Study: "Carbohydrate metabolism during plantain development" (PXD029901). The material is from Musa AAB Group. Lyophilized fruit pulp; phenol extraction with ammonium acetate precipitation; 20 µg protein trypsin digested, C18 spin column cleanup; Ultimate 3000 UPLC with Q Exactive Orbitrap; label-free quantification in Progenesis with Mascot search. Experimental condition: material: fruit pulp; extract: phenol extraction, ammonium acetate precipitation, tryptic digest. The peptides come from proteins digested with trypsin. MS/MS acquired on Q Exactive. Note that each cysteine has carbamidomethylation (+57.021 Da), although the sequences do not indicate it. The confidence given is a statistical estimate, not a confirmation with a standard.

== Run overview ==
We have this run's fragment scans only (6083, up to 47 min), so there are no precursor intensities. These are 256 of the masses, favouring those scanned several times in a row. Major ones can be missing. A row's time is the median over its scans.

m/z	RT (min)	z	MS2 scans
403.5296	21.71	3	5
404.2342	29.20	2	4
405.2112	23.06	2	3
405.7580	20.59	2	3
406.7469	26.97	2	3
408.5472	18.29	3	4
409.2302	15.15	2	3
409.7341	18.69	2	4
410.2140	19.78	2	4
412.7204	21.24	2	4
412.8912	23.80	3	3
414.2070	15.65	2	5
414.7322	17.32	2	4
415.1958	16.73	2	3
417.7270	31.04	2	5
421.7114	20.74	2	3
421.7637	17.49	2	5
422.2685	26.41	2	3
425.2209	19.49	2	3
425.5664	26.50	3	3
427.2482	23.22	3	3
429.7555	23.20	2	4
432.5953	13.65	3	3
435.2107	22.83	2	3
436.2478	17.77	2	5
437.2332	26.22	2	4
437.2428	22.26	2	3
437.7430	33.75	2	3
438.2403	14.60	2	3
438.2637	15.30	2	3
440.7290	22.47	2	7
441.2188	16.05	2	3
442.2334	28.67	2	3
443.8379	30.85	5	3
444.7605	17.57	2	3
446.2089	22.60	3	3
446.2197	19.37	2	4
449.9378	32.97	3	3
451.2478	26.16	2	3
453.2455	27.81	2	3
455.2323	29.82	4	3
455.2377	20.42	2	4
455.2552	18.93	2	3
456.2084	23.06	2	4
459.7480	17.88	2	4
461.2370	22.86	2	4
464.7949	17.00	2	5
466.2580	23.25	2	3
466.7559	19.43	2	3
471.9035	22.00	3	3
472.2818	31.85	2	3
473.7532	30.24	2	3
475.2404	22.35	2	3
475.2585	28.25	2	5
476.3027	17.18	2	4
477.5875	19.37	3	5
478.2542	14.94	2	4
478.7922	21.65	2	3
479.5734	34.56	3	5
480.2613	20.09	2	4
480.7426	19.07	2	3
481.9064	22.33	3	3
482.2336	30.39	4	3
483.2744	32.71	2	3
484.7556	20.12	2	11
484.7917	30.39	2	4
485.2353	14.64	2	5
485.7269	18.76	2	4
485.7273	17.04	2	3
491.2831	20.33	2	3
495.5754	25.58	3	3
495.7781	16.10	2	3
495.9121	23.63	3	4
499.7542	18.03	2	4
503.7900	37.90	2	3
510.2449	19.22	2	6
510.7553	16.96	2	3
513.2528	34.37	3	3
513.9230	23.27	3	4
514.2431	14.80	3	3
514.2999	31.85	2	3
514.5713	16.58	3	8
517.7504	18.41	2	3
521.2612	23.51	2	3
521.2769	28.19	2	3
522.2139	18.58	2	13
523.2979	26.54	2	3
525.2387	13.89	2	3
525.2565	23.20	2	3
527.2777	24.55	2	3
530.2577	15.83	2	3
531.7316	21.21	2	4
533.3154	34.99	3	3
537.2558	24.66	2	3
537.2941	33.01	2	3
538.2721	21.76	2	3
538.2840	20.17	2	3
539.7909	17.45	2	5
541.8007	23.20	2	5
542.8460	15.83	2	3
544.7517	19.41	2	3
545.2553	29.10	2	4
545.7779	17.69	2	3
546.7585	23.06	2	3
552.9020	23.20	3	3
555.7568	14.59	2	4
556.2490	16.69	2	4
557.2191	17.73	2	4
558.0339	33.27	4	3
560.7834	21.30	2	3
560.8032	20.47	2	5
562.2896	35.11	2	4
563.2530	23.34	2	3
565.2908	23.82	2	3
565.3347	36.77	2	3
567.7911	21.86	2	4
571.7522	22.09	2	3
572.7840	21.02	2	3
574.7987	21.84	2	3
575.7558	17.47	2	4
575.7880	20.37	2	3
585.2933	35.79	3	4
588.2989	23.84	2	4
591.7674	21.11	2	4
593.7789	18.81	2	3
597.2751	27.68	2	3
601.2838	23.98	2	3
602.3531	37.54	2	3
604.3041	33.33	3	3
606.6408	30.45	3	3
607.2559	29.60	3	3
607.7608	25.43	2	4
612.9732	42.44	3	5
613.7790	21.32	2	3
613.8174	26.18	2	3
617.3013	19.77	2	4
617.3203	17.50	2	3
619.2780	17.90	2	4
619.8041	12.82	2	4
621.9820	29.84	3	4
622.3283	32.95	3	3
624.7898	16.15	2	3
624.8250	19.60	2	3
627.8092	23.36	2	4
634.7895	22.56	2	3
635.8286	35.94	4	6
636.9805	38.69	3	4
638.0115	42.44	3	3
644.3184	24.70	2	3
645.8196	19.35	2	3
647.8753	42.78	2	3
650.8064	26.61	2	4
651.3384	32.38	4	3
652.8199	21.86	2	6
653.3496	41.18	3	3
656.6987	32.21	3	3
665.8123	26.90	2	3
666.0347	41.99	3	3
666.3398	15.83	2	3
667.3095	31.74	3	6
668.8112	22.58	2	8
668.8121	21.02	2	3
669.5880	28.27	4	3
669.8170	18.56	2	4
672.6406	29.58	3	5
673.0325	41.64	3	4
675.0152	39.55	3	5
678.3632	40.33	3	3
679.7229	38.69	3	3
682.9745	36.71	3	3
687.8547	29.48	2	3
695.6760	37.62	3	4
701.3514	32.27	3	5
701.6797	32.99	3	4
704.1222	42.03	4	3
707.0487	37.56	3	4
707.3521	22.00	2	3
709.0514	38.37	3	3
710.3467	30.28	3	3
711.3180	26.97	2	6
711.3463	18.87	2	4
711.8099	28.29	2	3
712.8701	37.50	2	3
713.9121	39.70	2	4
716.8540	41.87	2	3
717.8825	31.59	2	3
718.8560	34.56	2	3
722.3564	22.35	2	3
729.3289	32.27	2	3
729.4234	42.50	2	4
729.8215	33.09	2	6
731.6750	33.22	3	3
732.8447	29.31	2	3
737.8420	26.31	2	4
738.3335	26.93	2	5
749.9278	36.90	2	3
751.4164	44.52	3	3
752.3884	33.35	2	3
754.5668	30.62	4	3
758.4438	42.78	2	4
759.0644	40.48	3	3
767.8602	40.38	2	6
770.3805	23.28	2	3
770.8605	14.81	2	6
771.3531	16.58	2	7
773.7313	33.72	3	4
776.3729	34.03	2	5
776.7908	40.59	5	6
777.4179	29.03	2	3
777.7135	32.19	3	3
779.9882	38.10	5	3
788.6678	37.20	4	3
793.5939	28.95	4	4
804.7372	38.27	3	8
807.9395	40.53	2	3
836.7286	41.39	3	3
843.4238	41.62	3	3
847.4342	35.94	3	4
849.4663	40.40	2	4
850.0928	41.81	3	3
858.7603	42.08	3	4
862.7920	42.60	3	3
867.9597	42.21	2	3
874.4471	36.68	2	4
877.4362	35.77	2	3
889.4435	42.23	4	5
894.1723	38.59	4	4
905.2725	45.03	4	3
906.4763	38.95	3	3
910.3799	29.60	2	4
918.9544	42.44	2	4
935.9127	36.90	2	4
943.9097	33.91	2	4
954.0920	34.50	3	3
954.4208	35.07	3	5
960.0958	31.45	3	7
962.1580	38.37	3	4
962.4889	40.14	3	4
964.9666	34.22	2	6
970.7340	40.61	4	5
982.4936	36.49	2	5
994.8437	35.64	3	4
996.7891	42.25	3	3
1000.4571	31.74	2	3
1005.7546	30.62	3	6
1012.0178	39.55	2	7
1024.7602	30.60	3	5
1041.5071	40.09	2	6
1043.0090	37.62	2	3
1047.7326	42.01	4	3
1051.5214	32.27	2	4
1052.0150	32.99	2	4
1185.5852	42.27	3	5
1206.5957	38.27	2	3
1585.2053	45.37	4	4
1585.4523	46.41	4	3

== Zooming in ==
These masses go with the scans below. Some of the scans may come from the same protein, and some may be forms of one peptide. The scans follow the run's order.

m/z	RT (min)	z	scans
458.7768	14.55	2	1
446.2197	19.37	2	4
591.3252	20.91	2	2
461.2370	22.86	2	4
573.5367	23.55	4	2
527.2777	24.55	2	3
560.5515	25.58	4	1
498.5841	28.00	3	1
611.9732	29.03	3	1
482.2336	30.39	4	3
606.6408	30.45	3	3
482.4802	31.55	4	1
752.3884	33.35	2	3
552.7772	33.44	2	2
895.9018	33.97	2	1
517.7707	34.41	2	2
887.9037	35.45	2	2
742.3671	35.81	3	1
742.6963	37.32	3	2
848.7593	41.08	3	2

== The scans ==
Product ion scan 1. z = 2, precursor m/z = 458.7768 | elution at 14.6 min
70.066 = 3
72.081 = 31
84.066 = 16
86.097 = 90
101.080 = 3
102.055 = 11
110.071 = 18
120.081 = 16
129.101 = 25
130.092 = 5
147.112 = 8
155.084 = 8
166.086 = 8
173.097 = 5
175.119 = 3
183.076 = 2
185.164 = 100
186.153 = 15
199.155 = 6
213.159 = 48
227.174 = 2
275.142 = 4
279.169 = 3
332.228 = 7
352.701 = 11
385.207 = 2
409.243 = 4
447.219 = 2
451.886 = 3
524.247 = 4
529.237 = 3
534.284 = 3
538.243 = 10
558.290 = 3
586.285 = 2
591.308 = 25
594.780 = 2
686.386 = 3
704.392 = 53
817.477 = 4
Peak assignments:
y1	147.112
y3	332.228
y5	534.284
y6	591.308
y7	704.392
y7^2+	352.701
y8	817.477
y8^2+	409.243
b2	213.159
y1-H2O	129.101
y7-H2O	686.386
a2	185.164
int(II)	227.174
imm(V)	72.081
imm(L/I)	86.097
Call: VIIGSDGKK
Est. probability: 0.99
Protein: Alpha-1,4 glucan phosphorylase (GSMUA_145150.1, A0A804IYT3, Musa acuminata)

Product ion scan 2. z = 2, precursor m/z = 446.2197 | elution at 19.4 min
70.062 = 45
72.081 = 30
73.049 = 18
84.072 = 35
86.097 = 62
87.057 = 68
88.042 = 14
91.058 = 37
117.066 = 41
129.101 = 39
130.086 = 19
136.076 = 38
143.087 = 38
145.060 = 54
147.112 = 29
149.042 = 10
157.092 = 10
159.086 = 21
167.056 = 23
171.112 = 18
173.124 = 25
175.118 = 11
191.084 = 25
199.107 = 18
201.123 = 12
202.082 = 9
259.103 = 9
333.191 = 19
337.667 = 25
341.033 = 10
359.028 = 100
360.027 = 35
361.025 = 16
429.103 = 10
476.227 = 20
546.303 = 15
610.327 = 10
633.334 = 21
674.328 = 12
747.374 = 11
Peak assignments:
y1	147.112
y2	333.191
y4	546.303
y5	633.334
y6	747.374
b2	145.060
b3	259.103
y1-H2O	129.101
y1-NH3	130.086
a2	117.066
imm(V)	72.081
Call: SGNSVNWK
Est. probability: 0.99
Protein: Alpha-1,4 glucan phosphorylase (GSMUA_145150.1, A0A804IYT3, Musa acuminata)

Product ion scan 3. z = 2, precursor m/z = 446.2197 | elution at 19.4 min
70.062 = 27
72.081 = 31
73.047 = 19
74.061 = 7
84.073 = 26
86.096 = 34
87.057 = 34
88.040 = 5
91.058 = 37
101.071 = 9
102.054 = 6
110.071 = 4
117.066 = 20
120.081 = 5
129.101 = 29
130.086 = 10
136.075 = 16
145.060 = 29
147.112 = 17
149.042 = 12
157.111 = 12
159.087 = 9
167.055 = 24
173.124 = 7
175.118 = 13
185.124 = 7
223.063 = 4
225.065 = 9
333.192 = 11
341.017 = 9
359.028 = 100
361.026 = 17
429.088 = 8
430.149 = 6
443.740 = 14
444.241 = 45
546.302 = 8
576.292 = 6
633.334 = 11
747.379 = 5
Same precursor as scan 2 and at about the same time. Shared peaks include that scan's b2, y1, y2, y4, y5 and y6.
Peak assignments:
y1	147.112
y2	333.192
y4	546.302
y5	633.334
y6	747.379
b2	145.060
y1-H2O	129.101
y1-NH3	130.086
a2	117.066
imm(V)	72.081
Call: SGNSVNWK
Est. probability: 0.99
Protein: Alpha-1,4 glucan phosphorylase (GSMUA_145150.1, A0A804IYT3, Musa acuminata)

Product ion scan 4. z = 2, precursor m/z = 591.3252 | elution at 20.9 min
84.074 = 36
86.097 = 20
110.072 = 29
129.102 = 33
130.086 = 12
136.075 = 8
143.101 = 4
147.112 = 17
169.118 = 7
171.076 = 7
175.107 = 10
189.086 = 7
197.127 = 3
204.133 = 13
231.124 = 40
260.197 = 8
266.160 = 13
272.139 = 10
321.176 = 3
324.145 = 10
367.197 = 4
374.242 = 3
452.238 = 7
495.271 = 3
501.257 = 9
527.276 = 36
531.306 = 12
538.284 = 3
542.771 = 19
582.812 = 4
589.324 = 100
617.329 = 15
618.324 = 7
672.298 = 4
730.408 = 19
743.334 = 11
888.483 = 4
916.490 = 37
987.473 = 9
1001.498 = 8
Peak assignments:
y1	147.112
y2	260.197
y3	374.242
y6	617.329
y7	730.408
y8	916.490
y9^2+	527.276
b2	266.160
b3	452.238
y1-H2O	129.102
y1-NH3	130.086
y5-NH3^2+	272.139
p-NH3^2+	582.812
imm(L/I)	86.097
imm(H)	110.072
Call: KHWIGGENIK
Est. probability: 0.99
Protein: Alpha-1,4 glucan phosphorylase (GSMUA_145150.1, A0A804IYT3, Musa acuminata)

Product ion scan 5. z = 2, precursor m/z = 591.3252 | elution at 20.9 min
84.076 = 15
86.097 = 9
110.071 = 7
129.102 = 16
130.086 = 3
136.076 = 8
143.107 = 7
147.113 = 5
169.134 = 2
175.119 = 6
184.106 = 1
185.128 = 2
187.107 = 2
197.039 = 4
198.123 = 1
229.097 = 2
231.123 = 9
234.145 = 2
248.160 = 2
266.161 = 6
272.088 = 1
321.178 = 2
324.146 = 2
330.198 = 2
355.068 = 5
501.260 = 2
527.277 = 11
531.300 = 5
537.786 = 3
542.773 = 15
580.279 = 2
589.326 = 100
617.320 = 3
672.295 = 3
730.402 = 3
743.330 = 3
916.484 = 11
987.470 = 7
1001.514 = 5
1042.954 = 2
Same precursor as scan 4 and at about the same time. Recurring here: that scan's b2, y1, y6, y7, y8 and y9^2+.
Peak assignments:
y1	147.113
y6	617.320
y7	730.402
y8	916.484
y9^2+	527.277
b2	266.161
y1-H2O	129.102
y1-NH3	130.086
imm(L/I)	86.097
imm(H)	110.071
Call: KHWIGGENIK
Est. probability: 0.99
Protein: Alpha-1,4 glucan phosphorylase (GSMUA_145150.1, A0A804IYT3, Musa acuminata)

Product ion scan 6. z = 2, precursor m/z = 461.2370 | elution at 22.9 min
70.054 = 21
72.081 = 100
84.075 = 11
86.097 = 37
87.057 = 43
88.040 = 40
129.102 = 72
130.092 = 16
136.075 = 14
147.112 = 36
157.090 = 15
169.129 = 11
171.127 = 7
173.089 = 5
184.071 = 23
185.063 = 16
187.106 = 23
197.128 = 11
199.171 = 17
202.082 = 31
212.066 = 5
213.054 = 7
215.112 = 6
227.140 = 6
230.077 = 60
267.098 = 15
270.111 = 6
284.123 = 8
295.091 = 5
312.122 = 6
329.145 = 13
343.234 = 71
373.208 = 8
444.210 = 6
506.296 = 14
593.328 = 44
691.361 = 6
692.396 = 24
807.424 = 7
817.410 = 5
Peak assignments:
y1	147.112
y3	343.234
y4	506.296
y5	593.328
y6	692.396
y7	807.424
b2	230.077
b3	329.145
y1-H2O	129.102
b2-H2O	212.066
b3-NH3	312.122
a2	202.082
int(VS)	187.106
int(PV)	197.128
imm(V)	72.081
imm(D)	88.040
imm(Y)	136.075
Call: NDVSYPVK
Est. probability: 0.99
Protein: Alpha-1,4 glucan phosphorylase (GSMUA_145150.1, A0A804IYT3, Musa acuminata)

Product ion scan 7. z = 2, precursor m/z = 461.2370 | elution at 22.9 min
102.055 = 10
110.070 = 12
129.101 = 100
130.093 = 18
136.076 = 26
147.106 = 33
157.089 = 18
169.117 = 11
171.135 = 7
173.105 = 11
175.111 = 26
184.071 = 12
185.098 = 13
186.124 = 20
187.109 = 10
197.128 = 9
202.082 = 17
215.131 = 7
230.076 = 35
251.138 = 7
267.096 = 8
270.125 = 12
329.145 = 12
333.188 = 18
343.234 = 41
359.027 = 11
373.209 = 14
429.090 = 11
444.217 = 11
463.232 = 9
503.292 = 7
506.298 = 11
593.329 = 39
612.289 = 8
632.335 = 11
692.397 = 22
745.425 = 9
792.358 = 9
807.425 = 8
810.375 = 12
The same precursor as scan 6 and at about the same time. Recurring here: that scan's b2, b3, y3, y4, y5, y6 and y7.
Peak assignments:
y3	343.234
y4	506.298
y5	593.329
y6	692.397
y7	807.425
b2	230.076
b3	329.145
y1-H2O	129.101
a2	202.082
imm(Y)	136.076
Call: NDVSYPVK
Est. probability: 0.99
Protein: Alpha-1,4 glucan phosphorylase (GSMUA_145150.1, A0A804IYT3, Musa acuminata)

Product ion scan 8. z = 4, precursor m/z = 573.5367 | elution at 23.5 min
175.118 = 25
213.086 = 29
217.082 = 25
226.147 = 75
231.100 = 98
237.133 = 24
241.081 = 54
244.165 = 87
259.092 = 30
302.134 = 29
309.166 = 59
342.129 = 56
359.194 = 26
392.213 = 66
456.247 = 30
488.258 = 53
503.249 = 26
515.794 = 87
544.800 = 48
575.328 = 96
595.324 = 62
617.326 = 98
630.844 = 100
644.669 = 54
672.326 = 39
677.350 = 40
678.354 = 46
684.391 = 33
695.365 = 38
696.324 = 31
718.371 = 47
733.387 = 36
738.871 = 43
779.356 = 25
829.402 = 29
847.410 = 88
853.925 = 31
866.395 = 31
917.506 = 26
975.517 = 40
Peak assignments:
y4	392.213
y6	617.326
y6^2+	309.166
y7	718.371
y8	847.410
y9	975.517
y9^2+	488.258
y10^2+	544.800
y11^2+	595.324
y12^2+	630.844
y13^2+	695.365
y14^2+	738.871
y16^2+	853.925
y18^3+	644.669
y19^3+	678.354
b2	259.092
y5-NH3	503.249
y8-H2O	829.402
b2-H2O	241.081
b3-H2O	342.129
b6-H2O	696.324
a2	231.100
int(SE)	217.082
int(EAT)	302.134
int(KET)	359.194
int(ETPK)	456.247
Call: EETPKETSEATLKETPQGTSK
Est. probability: 0.99
Protein: Alpha-1,4 glucan phosphorylase (GSMUA_145150.1, A0A804IYT3, Musa acuminata)

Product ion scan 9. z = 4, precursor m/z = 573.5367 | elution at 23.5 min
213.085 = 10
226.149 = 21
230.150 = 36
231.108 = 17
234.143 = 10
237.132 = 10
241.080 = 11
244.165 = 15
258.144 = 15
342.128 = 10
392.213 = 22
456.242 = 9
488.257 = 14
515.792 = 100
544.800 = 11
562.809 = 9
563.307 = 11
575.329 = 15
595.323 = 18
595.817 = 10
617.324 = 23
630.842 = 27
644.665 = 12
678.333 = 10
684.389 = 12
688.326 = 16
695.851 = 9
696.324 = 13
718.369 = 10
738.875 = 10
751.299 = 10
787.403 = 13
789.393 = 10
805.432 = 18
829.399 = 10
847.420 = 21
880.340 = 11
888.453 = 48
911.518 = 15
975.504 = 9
Same precursor as scan 8 and at about the same time. Shared peaks include scan 8's y8, y9, y9^2+, y10^2+, y11^2+, y12^2+, y14^2+ and y18^3+.
Peak assignments:
y2	234.143
y4	392.213
y6	617.324
y7	718.369
y8	847.420
y9	975.504
y9^2+	488.257
y10^2+	544.800
y11^2+	595.323
y12^2+	630.842
y14^2+	738.875
y15^2+	789.393
y18^3+	644.665
y8-H2O	829.399
b2-H2O	241.080
b3-H2O	342.128
b6-H2O	696.324
int(ETPK)	456.242
Call: EETPKETSEATLKETPQGTSK
Est. probability: 0.99
Protein: Alpha-1,4 glucan phosphorylase (GSMUA_145150.1, A0A804IYT3, Musa acuminata)

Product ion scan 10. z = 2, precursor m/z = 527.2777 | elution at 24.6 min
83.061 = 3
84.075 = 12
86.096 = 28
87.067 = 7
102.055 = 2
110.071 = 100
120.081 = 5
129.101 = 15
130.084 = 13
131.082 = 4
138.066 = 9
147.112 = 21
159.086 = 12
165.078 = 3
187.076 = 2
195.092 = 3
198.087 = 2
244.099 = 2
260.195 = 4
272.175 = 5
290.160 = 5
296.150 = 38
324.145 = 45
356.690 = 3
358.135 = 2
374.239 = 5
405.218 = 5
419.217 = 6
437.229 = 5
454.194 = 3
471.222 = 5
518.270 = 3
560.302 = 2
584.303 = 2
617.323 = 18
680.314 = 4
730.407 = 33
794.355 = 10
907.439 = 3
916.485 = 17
Compared with scan 4, this peptide measures about 128.10 Da lighter. The peaks in common include that scan's y1, y2, y3, y6, y7 and y8. Shifted by that mass: that scan's b3 to 324.145 (b2 here).
Peak assignments:
y1	147.112
y2	260.195
y3	374.239
y5	560.302
y6	617.323
y7	730.407
y8	916.485
b2	324.145
b3	437.229
b6	680.314
b7	794.355
b8	907.439
y1-H2O	129.101
y1-NH3	130.084
b3-H2O	419.217
a2	296.150
p-H2O^2+	518.270
int(GGEN)	358.135
imm(L/I)	86.096
imm(E)	102.055
imm(H)	110.071
Call: HWIGGENIK
Est. probability: 0.99
Protein: Alpha-1,4 glucan phosphorylase (GSMUA_145150.1, A0A804IYT3, Musa acuminata)

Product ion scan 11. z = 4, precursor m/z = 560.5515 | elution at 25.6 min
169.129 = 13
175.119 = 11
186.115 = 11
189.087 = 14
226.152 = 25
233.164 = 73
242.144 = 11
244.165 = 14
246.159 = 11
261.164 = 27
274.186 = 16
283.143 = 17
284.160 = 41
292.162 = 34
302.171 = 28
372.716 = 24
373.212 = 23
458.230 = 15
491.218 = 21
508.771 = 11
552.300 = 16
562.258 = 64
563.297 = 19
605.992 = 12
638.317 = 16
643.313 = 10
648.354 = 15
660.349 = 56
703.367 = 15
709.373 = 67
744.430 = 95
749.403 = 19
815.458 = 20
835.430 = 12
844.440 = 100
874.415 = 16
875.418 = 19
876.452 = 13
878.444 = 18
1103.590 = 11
Peak assignments:
y6	648.354
y7	749.403
y8	878.444
y10	1103.590
y10^2+	552.300
y15^2+	844.440
y15^3+	563.297
y16^3+	605.992
y17^3+	660.349
y18^3+	709.373
b2	261.164
y15-H2O^2+	835.430
a2	233.164
int(TS)	189.087
Call: LFYKPKEETPKETSEATLK
Est. probability: 0.90
Protein: Alpha-1,4 glucan phosphorylase (GSMUA_145150.1, A0A804IYT3, Musa acuminata)

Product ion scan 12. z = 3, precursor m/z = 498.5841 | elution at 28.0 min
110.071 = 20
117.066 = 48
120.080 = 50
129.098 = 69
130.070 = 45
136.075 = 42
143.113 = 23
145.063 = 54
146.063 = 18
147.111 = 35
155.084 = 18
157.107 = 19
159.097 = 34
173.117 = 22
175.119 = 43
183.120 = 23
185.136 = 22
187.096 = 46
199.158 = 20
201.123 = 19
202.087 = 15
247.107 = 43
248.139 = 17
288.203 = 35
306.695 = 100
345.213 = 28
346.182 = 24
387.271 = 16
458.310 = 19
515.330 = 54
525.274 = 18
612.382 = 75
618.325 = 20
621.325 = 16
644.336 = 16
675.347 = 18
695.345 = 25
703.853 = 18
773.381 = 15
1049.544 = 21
Peak assignments:
y1	147.111
y3	345.213
y5	621.325
y8	1049.544
y8^2+	525.274
y10^2+	618.325
y11^2+	675.347
y12^2+	703.853
b2	145.063
y12-NH3^2+	695.345
a2	117.066
imm(F)	120.080
Call: SGNSVNWKEFPTK
Est. probability: 0.99
Protein: Alpha-1,4 glucan phosphorylase (GSMUA_145150.1, A0A804IYT3, Musa acuminata)

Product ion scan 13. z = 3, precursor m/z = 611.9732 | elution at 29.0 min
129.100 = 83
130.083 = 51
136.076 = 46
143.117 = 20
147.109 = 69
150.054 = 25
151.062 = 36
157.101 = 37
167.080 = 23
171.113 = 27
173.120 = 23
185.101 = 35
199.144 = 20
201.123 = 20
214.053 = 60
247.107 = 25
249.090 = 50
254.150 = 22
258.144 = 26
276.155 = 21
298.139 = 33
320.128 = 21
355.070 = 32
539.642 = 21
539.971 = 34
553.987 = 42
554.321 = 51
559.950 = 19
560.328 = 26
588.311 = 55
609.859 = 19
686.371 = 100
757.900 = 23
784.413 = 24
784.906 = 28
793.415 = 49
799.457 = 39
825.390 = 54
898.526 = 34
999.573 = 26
Peak assignments:
y2	276.155
y6	686.371
y7	799.457
y8	898.526
y9	999.573
y13^2+	757.900
y14^2+	793.415
b2	249.090
b3	320.128
y2-H2O	258.144
y14-H2O^2+	784.413
y14-NH3^2+	784.906
int(PEA)	298.139
imm(Y)	136.076
Call: TM(+15.99)AYTNHTVLPEALEK
Est. probability: 0.90
Protein: Alpha-1,4 glucan phosphorylase (GSMUA_145150.1, A0A804IYT3, Musa acuminata)

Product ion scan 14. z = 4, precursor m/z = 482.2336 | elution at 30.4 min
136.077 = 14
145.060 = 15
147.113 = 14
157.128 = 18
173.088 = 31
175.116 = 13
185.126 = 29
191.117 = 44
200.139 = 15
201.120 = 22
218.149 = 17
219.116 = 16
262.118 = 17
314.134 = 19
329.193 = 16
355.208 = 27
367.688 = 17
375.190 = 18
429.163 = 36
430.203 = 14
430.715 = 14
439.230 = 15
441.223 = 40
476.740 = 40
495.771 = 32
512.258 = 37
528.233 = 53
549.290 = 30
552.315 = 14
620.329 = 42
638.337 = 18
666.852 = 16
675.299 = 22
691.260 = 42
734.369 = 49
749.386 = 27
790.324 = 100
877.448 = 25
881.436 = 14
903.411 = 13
Peak assignments:
y1	147.113
y2	218.149
y3	355.208
y5	549.290
y6	620.329
y7	734.369
y7^2+	367.688
y8	881.436
y8^2+	441.223
y9^2+	476.740
y10^2+	512.258
b5	528.233
b6	675.299
b7	790.324
b8	903.411
y2-H2O	200.139
int(FN)	262.118
int(PSE)	314.134
int(PSED)	429.163
int(PSEDFD)	691.260
Call: VPSEDFDLAAFNAGHHAK
Est. probability: 0.98
Protein: Alpha-1,4 glucan phosphorylase (GSMUA_145150.1, A0A804IYT3, Musa acuminata)

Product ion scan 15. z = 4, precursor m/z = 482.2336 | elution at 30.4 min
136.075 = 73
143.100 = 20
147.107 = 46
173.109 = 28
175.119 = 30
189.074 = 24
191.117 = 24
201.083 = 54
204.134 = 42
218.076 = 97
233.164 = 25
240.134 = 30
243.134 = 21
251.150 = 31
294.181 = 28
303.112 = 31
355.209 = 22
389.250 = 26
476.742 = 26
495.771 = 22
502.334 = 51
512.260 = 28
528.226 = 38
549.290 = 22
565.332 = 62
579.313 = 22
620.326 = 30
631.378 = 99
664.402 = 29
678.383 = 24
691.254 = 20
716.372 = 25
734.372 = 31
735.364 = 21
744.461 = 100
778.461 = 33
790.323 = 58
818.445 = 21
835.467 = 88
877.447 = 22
Same precursor as scan 14 and at about the same time. Shared peaks include that scan's b5, b7, y3, y5, y6, y7, y9^2+ and y10^2+.
Peak assignments:
y3	355.209
y5	549.290
y6	620.326
y7	734.372
y9^2+	476.742
y10^2+	512.260
b5	528.226
b7	790.323
Call: VPSEDFDLAAFNAGHHAK
Est. probability: 0.90
Protein: Alpha-1,4 glucan phosphorylase (GSMUA_145150.1, A0A804IYT3, Musa acuminata)

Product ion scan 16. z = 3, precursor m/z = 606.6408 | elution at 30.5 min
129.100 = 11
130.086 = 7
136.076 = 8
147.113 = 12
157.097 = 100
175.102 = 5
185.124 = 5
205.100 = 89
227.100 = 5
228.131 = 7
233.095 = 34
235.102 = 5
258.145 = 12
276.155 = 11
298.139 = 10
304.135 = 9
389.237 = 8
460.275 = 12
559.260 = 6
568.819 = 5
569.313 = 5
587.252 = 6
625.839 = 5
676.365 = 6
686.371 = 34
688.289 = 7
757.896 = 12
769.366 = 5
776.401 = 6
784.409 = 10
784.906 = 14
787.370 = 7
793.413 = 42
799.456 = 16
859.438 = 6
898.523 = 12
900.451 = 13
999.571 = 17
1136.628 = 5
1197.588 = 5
Against scan 13, this peptide measures about 16.00 Da lighter. Shared peaks include that scan's y2, y6, y7, y8, y9, y13^2+ and y14^2+. Shifted by that mass: that scan's b2 to 233.095, b3 to 304.135.
Peak assignments:
y1	147.113
y2	276.155
y3	389.237
y4	460.275
y6	686.371
y7	799.456
y8	898.523
y9	999.571
y10	1136.628
y10^2+	568.819
y11^2+	625.839
y12^2+	676.365
y13^2+	757.896
y14^2+	793.413
b2	233.095
b3	304.135
y1-NH3	130.086
y2-H2O	258.145
y14-H2O^2+	784.409
y14-NH3^2+	784.906
a2	205.100
int(PEA)	298.139
imm(Y)	136.076
Call: TMAYTNHTVLPEALEK
Est. probability: 0.99
Protein: Alpha-1,4 glucan phosphorylase (GSMUA_145150.1, A0A804IYT3, Musa acuminata)

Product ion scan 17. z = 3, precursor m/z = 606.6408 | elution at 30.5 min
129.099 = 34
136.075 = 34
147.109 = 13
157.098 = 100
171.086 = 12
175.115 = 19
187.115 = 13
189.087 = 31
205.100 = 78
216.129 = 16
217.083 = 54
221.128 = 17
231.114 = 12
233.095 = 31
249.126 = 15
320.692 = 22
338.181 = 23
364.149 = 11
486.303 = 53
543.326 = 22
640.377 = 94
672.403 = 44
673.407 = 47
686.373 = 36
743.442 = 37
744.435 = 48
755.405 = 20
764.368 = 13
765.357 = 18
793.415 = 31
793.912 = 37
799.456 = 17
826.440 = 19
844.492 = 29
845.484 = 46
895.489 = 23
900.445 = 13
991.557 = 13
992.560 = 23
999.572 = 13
Same precursor as scan 16 and at about the same time. Shared peaks include scan 16's b2, y6, y7, y9 and y14^2+.
Peak assignments:
y6	686.373
y7	799.456
y9	999.572
y14^2+	793.415
b2	233.095
a2	205.100
imm(Y)	136.075
y14^2+ isotope	793.912
Call: TMAYTNHTVLPEALEK
Est. probability: 0.90
Protein: Alpha-1,4 glucan phosphorylase (GSMUA_145150.1, A0A804IYT3, Musa acuminata)

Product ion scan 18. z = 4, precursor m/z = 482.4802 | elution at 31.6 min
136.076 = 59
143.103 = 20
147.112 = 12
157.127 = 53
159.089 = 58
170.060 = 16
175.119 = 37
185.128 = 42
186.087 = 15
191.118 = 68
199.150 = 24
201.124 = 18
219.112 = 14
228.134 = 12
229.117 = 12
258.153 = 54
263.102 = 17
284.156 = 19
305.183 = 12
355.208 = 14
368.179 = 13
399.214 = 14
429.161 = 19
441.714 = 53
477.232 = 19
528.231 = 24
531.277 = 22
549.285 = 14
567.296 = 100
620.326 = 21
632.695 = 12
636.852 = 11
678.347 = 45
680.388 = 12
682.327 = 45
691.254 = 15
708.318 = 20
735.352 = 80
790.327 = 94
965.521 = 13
Compared with scan 14, this peptide measures about 0.99 Da heavier. Shared peaks include scan 14's b5, b7, y1, y3, y5 and y6. Shifted by that mass, divided by the ion's charge: scan 14's y7 to 735.352, y7^2+ to 368.179, y8^2+ to 441.714, y9^2+ to 477.232.
Peak assignments:
y1	147.112
y3	355.208
y5	549.285
y6	620.326
y7	735.352
y7^2+	368.179
y8^2+	441.714
y9^2+	477.232
b3	284.156
b5	528.231
b7	790.327
y2-NH3	201.124
int(PSED)	429.161
int(PSEDFD)	691.254
Call: VPSEDFDLAAFN(+0.98)AGHHAK
Est. probability: 0.99
Protein: Alpha-1,4 glucan phosphorylase (GSMUA_145150.1, A0A804IYT3, Musa acuminata)

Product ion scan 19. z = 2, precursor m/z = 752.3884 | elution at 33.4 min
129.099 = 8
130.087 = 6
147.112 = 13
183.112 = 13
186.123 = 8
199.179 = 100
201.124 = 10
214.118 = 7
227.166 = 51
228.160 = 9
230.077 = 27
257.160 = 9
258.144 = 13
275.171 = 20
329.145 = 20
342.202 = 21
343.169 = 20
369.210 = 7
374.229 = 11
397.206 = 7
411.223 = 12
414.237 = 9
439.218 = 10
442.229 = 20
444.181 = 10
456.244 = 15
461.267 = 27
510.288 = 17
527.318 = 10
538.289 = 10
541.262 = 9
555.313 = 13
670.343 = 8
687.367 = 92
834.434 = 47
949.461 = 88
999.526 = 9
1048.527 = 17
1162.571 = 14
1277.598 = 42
Peak assignments:
y1	147.112
y2	275.171
y4	461.267
y6	687.367
y7	834.434
y8	949.461
y9	1048.527
y10	1162.571
y11	1277.598
b3	342.202
b4	456.244
b5	555.313
b6	670.343
y1-NH3	130.087
y2-H2O	257.160
y2-NH3	258.144
b4-NH3	439.218
b5-NH3	538.289
a2	199.179
a5	527.318
int(NV-CO)	186.123
int(NV)	214.118
int(DN)	230.077
int(DNV)	329.145
int(LDNV)	442.229
int(PESVQ)	541.262
Call: ILDNVDFPESVQK
Est. probability: 0.99
Protein: Alpha-1,4 glucan phosphorylase (GSMUA_145150.1, A0A804IYT3, Musa acuminata)

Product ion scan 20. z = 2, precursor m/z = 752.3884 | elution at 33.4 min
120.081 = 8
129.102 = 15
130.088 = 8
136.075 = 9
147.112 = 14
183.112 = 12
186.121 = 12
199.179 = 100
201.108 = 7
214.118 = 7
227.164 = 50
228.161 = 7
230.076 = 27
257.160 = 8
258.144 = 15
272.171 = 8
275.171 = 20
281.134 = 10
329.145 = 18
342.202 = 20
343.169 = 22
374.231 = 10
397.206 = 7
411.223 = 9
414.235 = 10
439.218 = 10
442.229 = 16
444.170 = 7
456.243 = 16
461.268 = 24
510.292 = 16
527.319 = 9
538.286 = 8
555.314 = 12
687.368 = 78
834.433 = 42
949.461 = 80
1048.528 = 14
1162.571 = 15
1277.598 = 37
The same precursor as scan 19 and at about the same time. The peaks in common include that scan's y2, y4, y6, y7, y8, y9, y10 and y11.
Peak assignments:
y1	147.112
y2	275.171
y4	461.268
y6	687.368
y7	834.433
y8	949.461
y9	1048.528
y10	1162.571
y11	1277.598
b3	342.202
b4	456.243
b5	555.314
y1-H2O	129.102
y1-NH3	130.088
y2-H2O	257.160
y2-NH3	258.144
b4-NH3	439.218
b5-NH3	538.286
a2	199.179
a5	527.319
int(NV)	214.118
int(DN)	230.076
int(DNV)	329.145
int(LDNV)	442.229
int(DNVD)	444.170
imm(F)	120.081
Call: ILDNVDFPESVQK
Est. probability: 0.99
Protein: Alpha-1,4 glucan phosphorylase (GSMUA_145150.1, A0A804IYT3, Musa acuminata)

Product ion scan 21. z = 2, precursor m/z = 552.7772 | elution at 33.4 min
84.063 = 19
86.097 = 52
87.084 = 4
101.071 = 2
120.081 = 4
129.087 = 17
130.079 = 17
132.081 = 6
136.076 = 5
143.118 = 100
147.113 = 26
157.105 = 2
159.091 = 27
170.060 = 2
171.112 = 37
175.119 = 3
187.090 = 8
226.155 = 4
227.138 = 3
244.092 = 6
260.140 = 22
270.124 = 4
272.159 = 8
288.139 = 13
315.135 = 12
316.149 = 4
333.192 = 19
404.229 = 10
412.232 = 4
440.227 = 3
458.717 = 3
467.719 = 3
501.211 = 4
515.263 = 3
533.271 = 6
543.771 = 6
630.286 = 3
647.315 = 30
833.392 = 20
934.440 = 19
Peak assignments:
y1	147.113
y2	333.192
y3	404.229
y4	533.271
y5	647.315
y6	833.392
y7	934.440
y7^2+	467.719
b2	171.112
b3	272.159
y4-H2O	515.263
y5-NH3	630.286
y7-H2O^2+	458.717
b4-H2O	440.227
a2	143.118
p-H2O^2+	543.771
int(NE)	244.092
int(WNEA)	501.211
imm(L/I)	86.097
imm(W)	159.091
Call: GLTWNEAWK
Est. probability: 0.99
Protein: Alpha-1,4 glucan phosphorylase (GSMUA_145150.1, A0A804IYT3, Musa acuminata)

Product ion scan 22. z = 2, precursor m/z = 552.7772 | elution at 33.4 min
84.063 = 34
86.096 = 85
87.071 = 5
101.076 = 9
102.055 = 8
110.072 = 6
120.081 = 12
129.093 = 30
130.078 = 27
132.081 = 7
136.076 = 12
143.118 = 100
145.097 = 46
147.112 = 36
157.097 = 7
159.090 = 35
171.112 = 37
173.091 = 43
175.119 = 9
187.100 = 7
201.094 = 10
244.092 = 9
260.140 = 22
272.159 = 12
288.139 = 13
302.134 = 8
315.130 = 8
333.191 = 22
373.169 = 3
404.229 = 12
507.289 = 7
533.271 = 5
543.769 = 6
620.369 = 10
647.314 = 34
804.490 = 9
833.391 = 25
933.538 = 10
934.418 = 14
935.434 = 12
Same precursor as scan 21 and at about the same time. The peaks in common include that scan's b2, b3, y1, y2, y3, y4, y5 and y6.
Peak assignments:
y1	147.112
y2	333.191
y3	404.229
y4	533.271
y5	647.314
y6	833.391
b2	171.112
b3	272.159
a2	143.118
p-H2O^2+	543.769
int(NE)	244.092
int(NEA)	315.130
imm(L/I)	86.096
imm(E)	102.055
imm(W)	159.090
Call: GLTWNEAWK
Est. probability: 0.99
Protein: Alpha-1,4 glucan phosphorylase (GSMUA_145150.1, A0A804IYT3, Musa acuminata)

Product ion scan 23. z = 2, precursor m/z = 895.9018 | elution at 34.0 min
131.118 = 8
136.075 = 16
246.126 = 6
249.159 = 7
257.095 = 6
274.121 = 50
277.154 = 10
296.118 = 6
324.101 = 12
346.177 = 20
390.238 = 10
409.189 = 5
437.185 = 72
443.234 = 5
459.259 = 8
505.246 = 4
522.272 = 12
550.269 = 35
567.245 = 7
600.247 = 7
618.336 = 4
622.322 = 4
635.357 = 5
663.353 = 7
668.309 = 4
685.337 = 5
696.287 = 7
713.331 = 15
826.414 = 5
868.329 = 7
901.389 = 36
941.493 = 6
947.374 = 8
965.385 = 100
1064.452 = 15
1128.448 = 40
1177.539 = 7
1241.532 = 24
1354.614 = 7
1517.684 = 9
Peak assignments:
y5	567.245
y6	696.287
y8	868.329
y9	965.385
y10	1128.448
y11	1241.532
y12	1354.614
y13	1517.684
b2	274.121
b3	437.185
b4	550.269
b5	663.353
b6	826.414
y9-CH4SO	901.389
y9-H2O	947.374
y10-CH4SO	1064.452
y11-CH4SO	1177.539
a2	246.126
a3	409.189
a4	522.272
a5	635.357
int(YI-CO)	249.159
int(YI)	277.154
int(CY)	324.101
int(YIL)	390.238
imm(Y)	136.075
Call: ICYILYPGDESM(+15.99)EGK
Est. probability: 0.99
Protein: Alpha-1,4 glucan phosphorylase (GSMUA_145150.1, A0A804IYT3, Musa acuminata)

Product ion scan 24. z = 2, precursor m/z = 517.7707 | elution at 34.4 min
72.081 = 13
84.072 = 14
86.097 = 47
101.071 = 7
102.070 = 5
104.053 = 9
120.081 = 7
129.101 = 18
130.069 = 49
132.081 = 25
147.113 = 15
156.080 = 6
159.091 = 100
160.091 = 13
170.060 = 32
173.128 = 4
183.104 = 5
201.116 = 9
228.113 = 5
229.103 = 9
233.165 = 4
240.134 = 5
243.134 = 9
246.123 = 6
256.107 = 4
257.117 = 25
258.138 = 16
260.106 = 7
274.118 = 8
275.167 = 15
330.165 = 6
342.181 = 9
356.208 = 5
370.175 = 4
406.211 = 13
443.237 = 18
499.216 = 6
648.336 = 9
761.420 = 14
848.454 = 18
Peak assignments:
y1	147.113
y2	275.167
y3	406.211
y5	648.336
y6	761.420
y7	848.454
b2	274.118
y1-H2O	129.101
b2-H2O	256.107
a2	246.123
int(LE)	243.134
int(MQ)	260.106
int(SLE)	330.165
imm(L/I)	86.097
imm(Q)	101.071
imm(M)	104.053
imm(W)	159.091
Call: WSLELMQK
Est. probability: 0.99
Protein: Alpha-1,4 glucan phosphorylase (GSMUA_145150.1, A0A804IYT3, Musa acuminata)

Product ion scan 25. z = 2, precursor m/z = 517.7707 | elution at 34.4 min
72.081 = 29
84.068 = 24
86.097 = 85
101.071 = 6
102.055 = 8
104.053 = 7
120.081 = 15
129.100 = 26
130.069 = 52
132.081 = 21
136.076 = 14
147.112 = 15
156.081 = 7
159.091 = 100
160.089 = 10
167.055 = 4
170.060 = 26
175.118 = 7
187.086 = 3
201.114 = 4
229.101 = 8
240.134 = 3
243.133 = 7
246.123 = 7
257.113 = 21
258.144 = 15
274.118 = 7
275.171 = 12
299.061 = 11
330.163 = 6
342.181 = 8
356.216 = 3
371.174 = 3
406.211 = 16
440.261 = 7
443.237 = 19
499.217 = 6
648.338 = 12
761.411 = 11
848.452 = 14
The same precursor as scan 24 and at about the same time. Shared peaks include that scan's b2, y1, y2, y3, y5 and y7.
Peak assignments:
y1	147.112
y2	275.171
y3	406.211
y5	648.338
y7	848.452
b2	274.118
y2-NH3	258.144
a2	246.123
int(LE)	243.133
int(SLE)	330.163
int(LEL)	356.216
imm(L/I)	86.097
imm(Q)	101.071
imm(E)	102.055
imm(M)	104.053
imm(W)	159.091
Call: WSLELMQK
Est. probability: 0.99
Protein: Alpha-1,4 glucan phosphorylase (GSMUA_145150.1, A0A804IYT3, Musa acuminata)

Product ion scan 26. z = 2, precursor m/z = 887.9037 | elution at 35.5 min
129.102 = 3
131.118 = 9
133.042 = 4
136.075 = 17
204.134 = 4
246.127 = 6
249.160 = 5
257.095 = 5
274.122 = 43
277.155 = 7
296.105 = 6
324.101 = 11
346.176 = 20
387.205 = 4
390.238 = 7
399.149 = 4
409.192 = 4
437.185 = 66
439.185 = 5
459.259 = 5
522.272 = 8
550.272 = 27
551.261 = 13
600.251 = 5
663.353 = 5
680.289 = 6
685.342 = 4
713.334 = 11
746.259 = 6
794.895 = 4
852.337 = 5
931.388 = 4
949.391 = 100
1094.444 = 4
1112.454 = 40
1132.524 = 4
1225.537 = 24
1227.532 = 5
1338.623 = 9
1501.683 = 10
Relative to scan 23, the neutral mass is about 16.00 Da lighter. The peaks in common include scan 23's b2, b3, b4 and b5. Moved by the same mass: that scan's y6 to 680.289, y8 to 852.337, y9 to 949.391, y10 to 1112.454, y11 to 1225.537.
Peak assignments:
y2	204.134
y6	680.289
y8	852.337
y9	949.391
y10	1112.454
y11	1225.537
y12	1338.623
y13	1501.683
b2	274.122
b3	437.185
b4	550.272
b5	663.353
y1-H2O	129.102
y9-H2O	931.388
y10-H2O	1094.444
a2	246.127
a3	409.192
a4	522.272
int(YI-CO)	249.160
int(YI)	277.155
int(CY-CO)	296.105
int(CY)	324.101
int(YIL)	390.238
int(PGDE)	399.149
imm(C(cam))	133.042
imm(Y)	136.075
Call: ICYILYPGDESMEGK
Est. probability: 0.99
Protein: Alpha-1,4 glucan phosphorylase (GSMUA_145150.1, A0A804IYT3, Musa acuminata)

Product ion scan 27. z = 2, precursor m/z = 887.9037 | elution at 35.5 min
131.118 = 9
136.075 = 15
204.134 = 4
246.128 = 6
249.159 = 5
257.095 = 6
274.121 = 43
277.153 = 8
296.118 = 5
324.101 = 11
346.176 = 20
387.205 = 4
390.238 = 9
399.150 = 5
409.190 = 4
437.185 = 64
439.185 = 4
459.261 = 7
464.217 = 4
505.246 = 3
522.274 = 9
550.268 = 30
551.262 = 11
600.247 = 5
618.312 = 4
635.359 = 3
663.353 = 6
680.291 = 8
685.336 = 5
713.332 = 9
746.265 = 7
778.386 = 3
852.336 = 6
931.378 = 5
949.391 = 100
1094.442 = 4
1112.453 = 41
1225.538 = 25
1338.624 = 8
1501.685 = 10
The same precursor as scan 26 and at about the same time. Shared peaks include scan 26's y2, y6, y8, y9, y10, y11, y12 and y13.
Peak assignments:
y2	204.134
y4	464.217
y6	680.291
y8	852.336
y9	949.391
y10	1112.453
y11	1225.538
y12	1338.624
y13	1501.685
b2	274.121
b3	437.185
b4	550.268
b5	663.353
y9-H2O	931.378
y10-H2O	1094.442
a2	246.128
a3	409.190
a4	522.274
a5	635.359
int(YI-CO)	249.159
int(YI)	277.153
int(CY)	324.101
int(YIL)	390.238
int(PGDE)	399.150
imm(Y)	136.075
Call: ICYILYPGDESMEGK
Est. probability: 0.99
Protein: Alpha-1,4 glucan phosphorylase (GSMUA_145150.1, A0A804IYT3, Musa acuminata)

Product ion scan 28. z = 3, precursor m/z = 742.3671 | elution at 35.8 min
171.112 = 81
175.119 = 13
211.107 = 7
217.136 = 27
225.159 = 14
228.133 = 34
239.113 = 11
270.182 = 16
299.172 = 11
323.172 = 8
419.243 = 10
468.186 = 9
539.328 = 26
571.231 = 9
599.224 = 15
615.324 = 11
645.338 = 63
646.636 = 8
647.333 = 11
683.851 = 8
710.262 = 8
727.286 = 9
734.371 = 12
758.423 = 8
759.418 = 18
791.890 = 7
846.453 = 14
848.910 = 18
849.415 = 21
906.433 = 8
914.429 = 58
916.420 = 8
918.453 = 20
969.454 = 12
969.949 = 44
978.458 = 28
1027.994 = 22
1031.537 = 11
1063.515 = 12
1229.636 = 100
Peak assignments:
y1	175.119
y3	419.243
y5	645.338
y5^2+	323.172
y6	758.423
y7	918.453
y8	1031.537
y10	1229.636
y10^2+	615.324
y11^2+	683.851
y12^2+	734.371
y13^2+	791.890
y14^2+	848.910
y15^2+	914.429
y16^2+	978.458
y17^2+	1027.994
y18^2+	1063.515
b2	171.112
b3	270.182
y16-H2O^2+	969.454
y16-NH3^2+	969.949
int(VQ)	228.133
int(TH)	239.113
int(AVQ)	299.172
int(NDTH)	468.186
y14^2+ isotope	849.415
Call: VAVQMNDTHPTLCIPELMR
Est. probability: 0.99
Protein: Alpha-1,4 glucan phosphorylase (GSMUA_145150.1, A0A804IYT3, Musa acuminata)

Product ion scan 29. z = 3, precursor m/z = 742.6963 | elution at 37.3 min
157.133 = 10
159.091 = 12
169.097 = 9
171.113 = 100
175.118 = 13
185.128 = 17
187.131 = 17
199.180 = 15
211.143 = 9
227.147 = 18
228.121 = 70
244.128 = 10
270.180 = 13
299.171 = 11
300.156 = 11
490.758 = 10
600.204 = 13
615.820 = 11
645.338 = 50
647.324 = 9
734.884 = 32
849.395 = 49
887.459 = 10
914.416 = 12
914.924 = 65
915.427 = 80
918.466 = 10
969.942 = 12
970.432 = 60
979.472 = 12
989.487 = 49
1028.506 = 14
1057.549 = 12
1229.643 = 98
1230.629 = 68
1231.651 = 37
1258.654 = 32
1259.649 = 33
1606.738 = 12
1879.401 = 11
Compared with scan 28, this peptide measures about 0.99 Da heavier. Shared peaks include scan 28's b2, b3, y1, y5, y7 and y10. Shifted by that mass, divided by the ion's charge: scan 28's y14^2+ to 849.395, y15^2+ to 914.924, y17^2+ to 1028.506.
Peak assignments:
y1	175.118
y5	645.338
y7	918.466
y10	1229.643
y14^2+	849.395
y15^2+	914.924
y17^2+	1028.506
b2	171.113
b3	270.180
y16-H2O^2+	969.942
y16-NH3^2+	970.432
int(IP)	211.143
int(AVQ)	299.171
y15^2+ isotope	915.427
Call: VAVQMN(+0.98)DTHPTLCIPELMR
Est. probability: 0.70
Protein: Alpha-1,4 glucan phosphorylase (GSMUA_145150.1, A0A804IYT3, Musa acuminata), if the peptide is right

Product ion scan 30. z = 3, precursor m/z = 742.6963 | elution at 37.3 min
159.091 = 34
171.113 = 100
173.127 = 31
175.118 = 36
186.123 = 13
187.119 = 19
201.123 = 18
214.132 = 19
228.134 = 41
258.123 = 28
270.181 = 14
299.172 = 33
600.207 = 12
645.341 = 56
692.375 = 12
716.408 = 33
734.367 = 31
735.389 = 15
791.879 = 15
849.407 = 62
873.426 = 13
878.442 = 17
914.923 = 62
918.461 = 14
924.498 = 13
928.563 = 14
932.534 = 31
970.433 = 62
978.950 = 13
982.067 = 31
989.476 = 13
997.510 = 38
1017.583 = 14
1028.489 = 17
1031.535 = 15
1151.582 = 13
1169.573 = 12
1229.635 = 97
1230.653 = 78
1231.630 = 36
Compared with scan 28, the neutral mass is about 0.99 Da heavier. Recurring here: scan 28's b3, y1, y5, y7, y8, y10, y12^2+ and y13^2+. Moved by the same mass, divided by the ion's charge: that scan's y14^2+ to 849.407, y15^2+ to 914.923, y16^2+ to 978.950, y17^2+ to 1028.489.
Peak assignments:
y1	175.118
y5	645.341
y7	918.461
y8	1031.535
y10	1229.635
y12^2+	734.367
y13^2+	791.879
y14^2+	849.407
y15^2+	914.923
y16^2+	978.950
y17^2+	1028.489
b2	171.113
b3	270.181
y16-NH3^2+	970.433
int(VQ)	228.134
int(AVQ)	299.172
Call: VAVQMN(+0.98)DTHPTLCIPELMR
Est. probability: 0.98
Protein: Alpha-1,4 glucan phosphorylase (GSMUA_145150.1, A0A804IYT3, Musa acuminata)

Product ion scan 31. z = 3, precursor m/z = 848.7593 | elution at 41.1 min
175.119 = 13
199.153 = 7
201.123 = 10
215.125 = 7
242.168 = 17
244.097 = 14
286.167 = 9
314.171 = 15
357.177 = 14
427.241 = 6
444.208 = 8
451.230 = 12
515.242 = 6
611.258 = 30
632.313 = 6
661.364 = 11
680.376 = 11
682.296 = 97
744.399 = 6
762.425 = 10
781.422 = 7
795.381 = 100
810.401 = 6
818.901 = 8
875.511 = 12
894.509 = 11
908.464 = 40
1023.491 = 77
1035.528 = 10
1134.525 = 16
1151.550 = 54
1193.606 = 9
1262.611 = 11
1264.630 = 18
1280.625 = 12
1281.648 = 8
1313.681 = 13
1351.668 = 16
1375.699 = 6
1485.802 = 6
Peak assignments:
y1	175.119
y3	451.230
y4	611.258
y5	682.296
y6	795.381
y7	908.464
y8	1023.491
y9	1151.550
y10	1264.630
y11	1351.668
b5	661.364
b8	1035.528
b10	1193.606
b11	1280.625
b14^2+	818.901
y9-NH3	1134.525
b6-H2O	744.399
b11-H2O	1262.611
b12-H2O	1375.699
int(SL)	201.123
int(LQD)	357.177
int(SLQD)	444.208
Call: LKQQYTLCSASLQDIIACFER
Est. probability: 0.99
Protein: Alpha-1,4 glucan phosphorylase (GSMUA_145150.1, A0A804IYT3, Musa acuminata)

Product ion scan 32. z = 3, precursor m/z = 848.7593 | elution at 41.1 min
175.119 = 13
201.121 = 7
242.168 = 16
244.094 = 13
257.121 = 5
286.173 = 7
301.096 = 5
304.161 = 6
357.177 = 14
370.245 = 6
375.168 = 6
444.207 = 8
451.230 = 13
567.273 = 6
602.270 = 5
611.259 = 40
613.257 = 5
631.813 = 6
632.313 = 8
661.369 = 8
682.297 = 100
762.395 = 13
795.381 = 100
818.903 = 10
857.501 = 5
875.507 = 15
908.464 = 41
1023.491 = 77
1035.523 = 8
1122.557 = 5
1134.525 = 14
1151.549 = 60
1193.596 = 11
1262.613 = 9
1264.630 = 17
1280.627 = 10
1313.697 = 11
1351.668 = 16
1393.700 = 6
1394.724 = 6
Same precursor as scan 31 and at about the same time. Recurring here: that scan's y4, y5, y6, y7, y8, y9, y10 and y11.
Peak assignments:
y1	175.119
y2	304.161
y3	451.230
y4	611.259
y5	682.297
y6	795.381
y7	908.464
y8	1023.491
y9	1151.549
y10	1264.630
y11	1351.668
b3	370.245
b5	661.369
b8	1035.523
b9	1122.557
b10	1193.596
b11	1280.627
b12	1393.700
b14^2+	818.903
y9-NH3	1134.525
y9-H2O^2+	567.273
b11-H2O	1262.613
b11-H2O^2+	631.813
int(SL)	201.121
int(QD)	244.094
int(LQD)	357.177
int(TLC)	375.168
int(SLQD)	444.207
b11-H2O^2+ isotope	632.313
Call: LKQQYTLCSASLQDIIACFER
Est. probability: 0.99
Protein: Alpha-1,4 glucan phosphorylase (GSMUA_145150.1, A0A804IYT3, Musa acuminata)

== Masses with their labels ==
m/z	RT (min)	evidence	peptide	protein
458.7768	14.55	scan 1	VIIGSDGKK	Alpha-1,4 glucan phosphorylase (A0A804IYT3)
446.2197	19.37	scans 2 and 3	SGNSVNWK	Alpha-1,4 glucan phosphorylase (A0A804IYT3)
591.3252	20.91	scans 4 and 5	KHWIGGENIK	Alpha-1,4 glucan phosphorylase (A0A804IYT3)
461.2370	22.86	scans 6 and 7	NDVSYPVK	Alpha-1,4 glucan phosphorylase (A0A804IYT3)
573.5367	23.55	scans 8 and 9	EETPKETSEATLKETPQGTSK	Alpha-1,4 glucan phosphorylase (A0A804IYT3)
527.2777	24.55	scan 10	HWIGGENIK	Alpha-1,4 glucan phosphorylase (A0A804IYT3)
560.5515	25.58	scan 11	LFYKPKEETPKETSEATLK	Alpha-1,4 glucan phosphorylase (A0A804IYT3)
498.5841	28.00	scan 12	SGNSVNWKEFPTK	Alpha-1,4 glucan phosphorylase (A0A804IYT3)
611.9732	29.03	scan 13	TM(+15.99)AYTNHTVLPEALEK	Alpha-1,4 glucan phosphorylase (A0A804IYT3)
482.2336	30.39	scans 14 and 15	VPSEDFDLAAFNAGHHAK	Alpha-1,4 glucan phosphorylase (A0A804IYT3)
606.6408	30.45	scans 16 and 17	TMAYTNHTVLPEALEK	Alpha-1,4 glucan phosphorylase (A0A804IYT3)
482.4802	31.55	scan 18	VPSEDFDLAAFN(+0.98)AGHHAK	Alpha-1,4 glucan phosphorylase (A0A804IYT3)
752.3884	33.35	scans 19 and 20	ILDNVDFPESVQK	Alpha-1,4 glucan phosphorylase (A0A804IYT3)
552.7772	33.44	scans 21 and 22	GLTWNEAWK	Alpha-1,4 glucan phosphorylase (A0A804IYT3)
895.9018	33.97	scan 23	ICYILYPGDESM(+15.99)EGK	Alpha-1,4 glucan phosphorylase (A0A804IYT3)
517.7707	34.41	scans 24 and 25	WSLELMQK	Alpha-1,4 glucan phosphorylase (A0A804IYT3)
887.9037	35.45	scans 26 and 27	ICYILYPGDESMEGK	Alpha-1,4 glucan phosphorylase (A0A804IYT3)
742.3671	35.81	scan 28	VAVQMNDTHPTLCIPELMR	Alpha-1,4 glucan phosphorylase (A0A804IYT3)
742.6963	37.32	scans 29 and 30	VAVQMN(+0.98)DTHPTLCIPELMR	Alpha-1,4 glucan phosphorylase (A0A804IYT3)
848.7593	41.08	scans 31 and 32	LKQQYTLCSASLQDIIACFER	Alpha-1,4 glucan phosphorylase (A0A804IYT3)

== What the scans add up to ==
- Scans 1, 2, 3, 4, 5, 6, 7, 8, 9, 10, 11, 12, 13, 14, 15, 16, 17, 18, 19, 20, 21, 22, 23, 24, 25, 26, 27, 28, 30, 31 and 32: 16 peptides of Alpha-1,4 glucan phosphorylase (GSMUA_145150.1, A0A804IYT3, Musa acuminata). These scans cover residues 253-260, 265-282, 308-325, 336-350, 354-374, 376-407, 414-422, 427-450 and 491-530 of its 998 residues. Scan 29 may belong here too.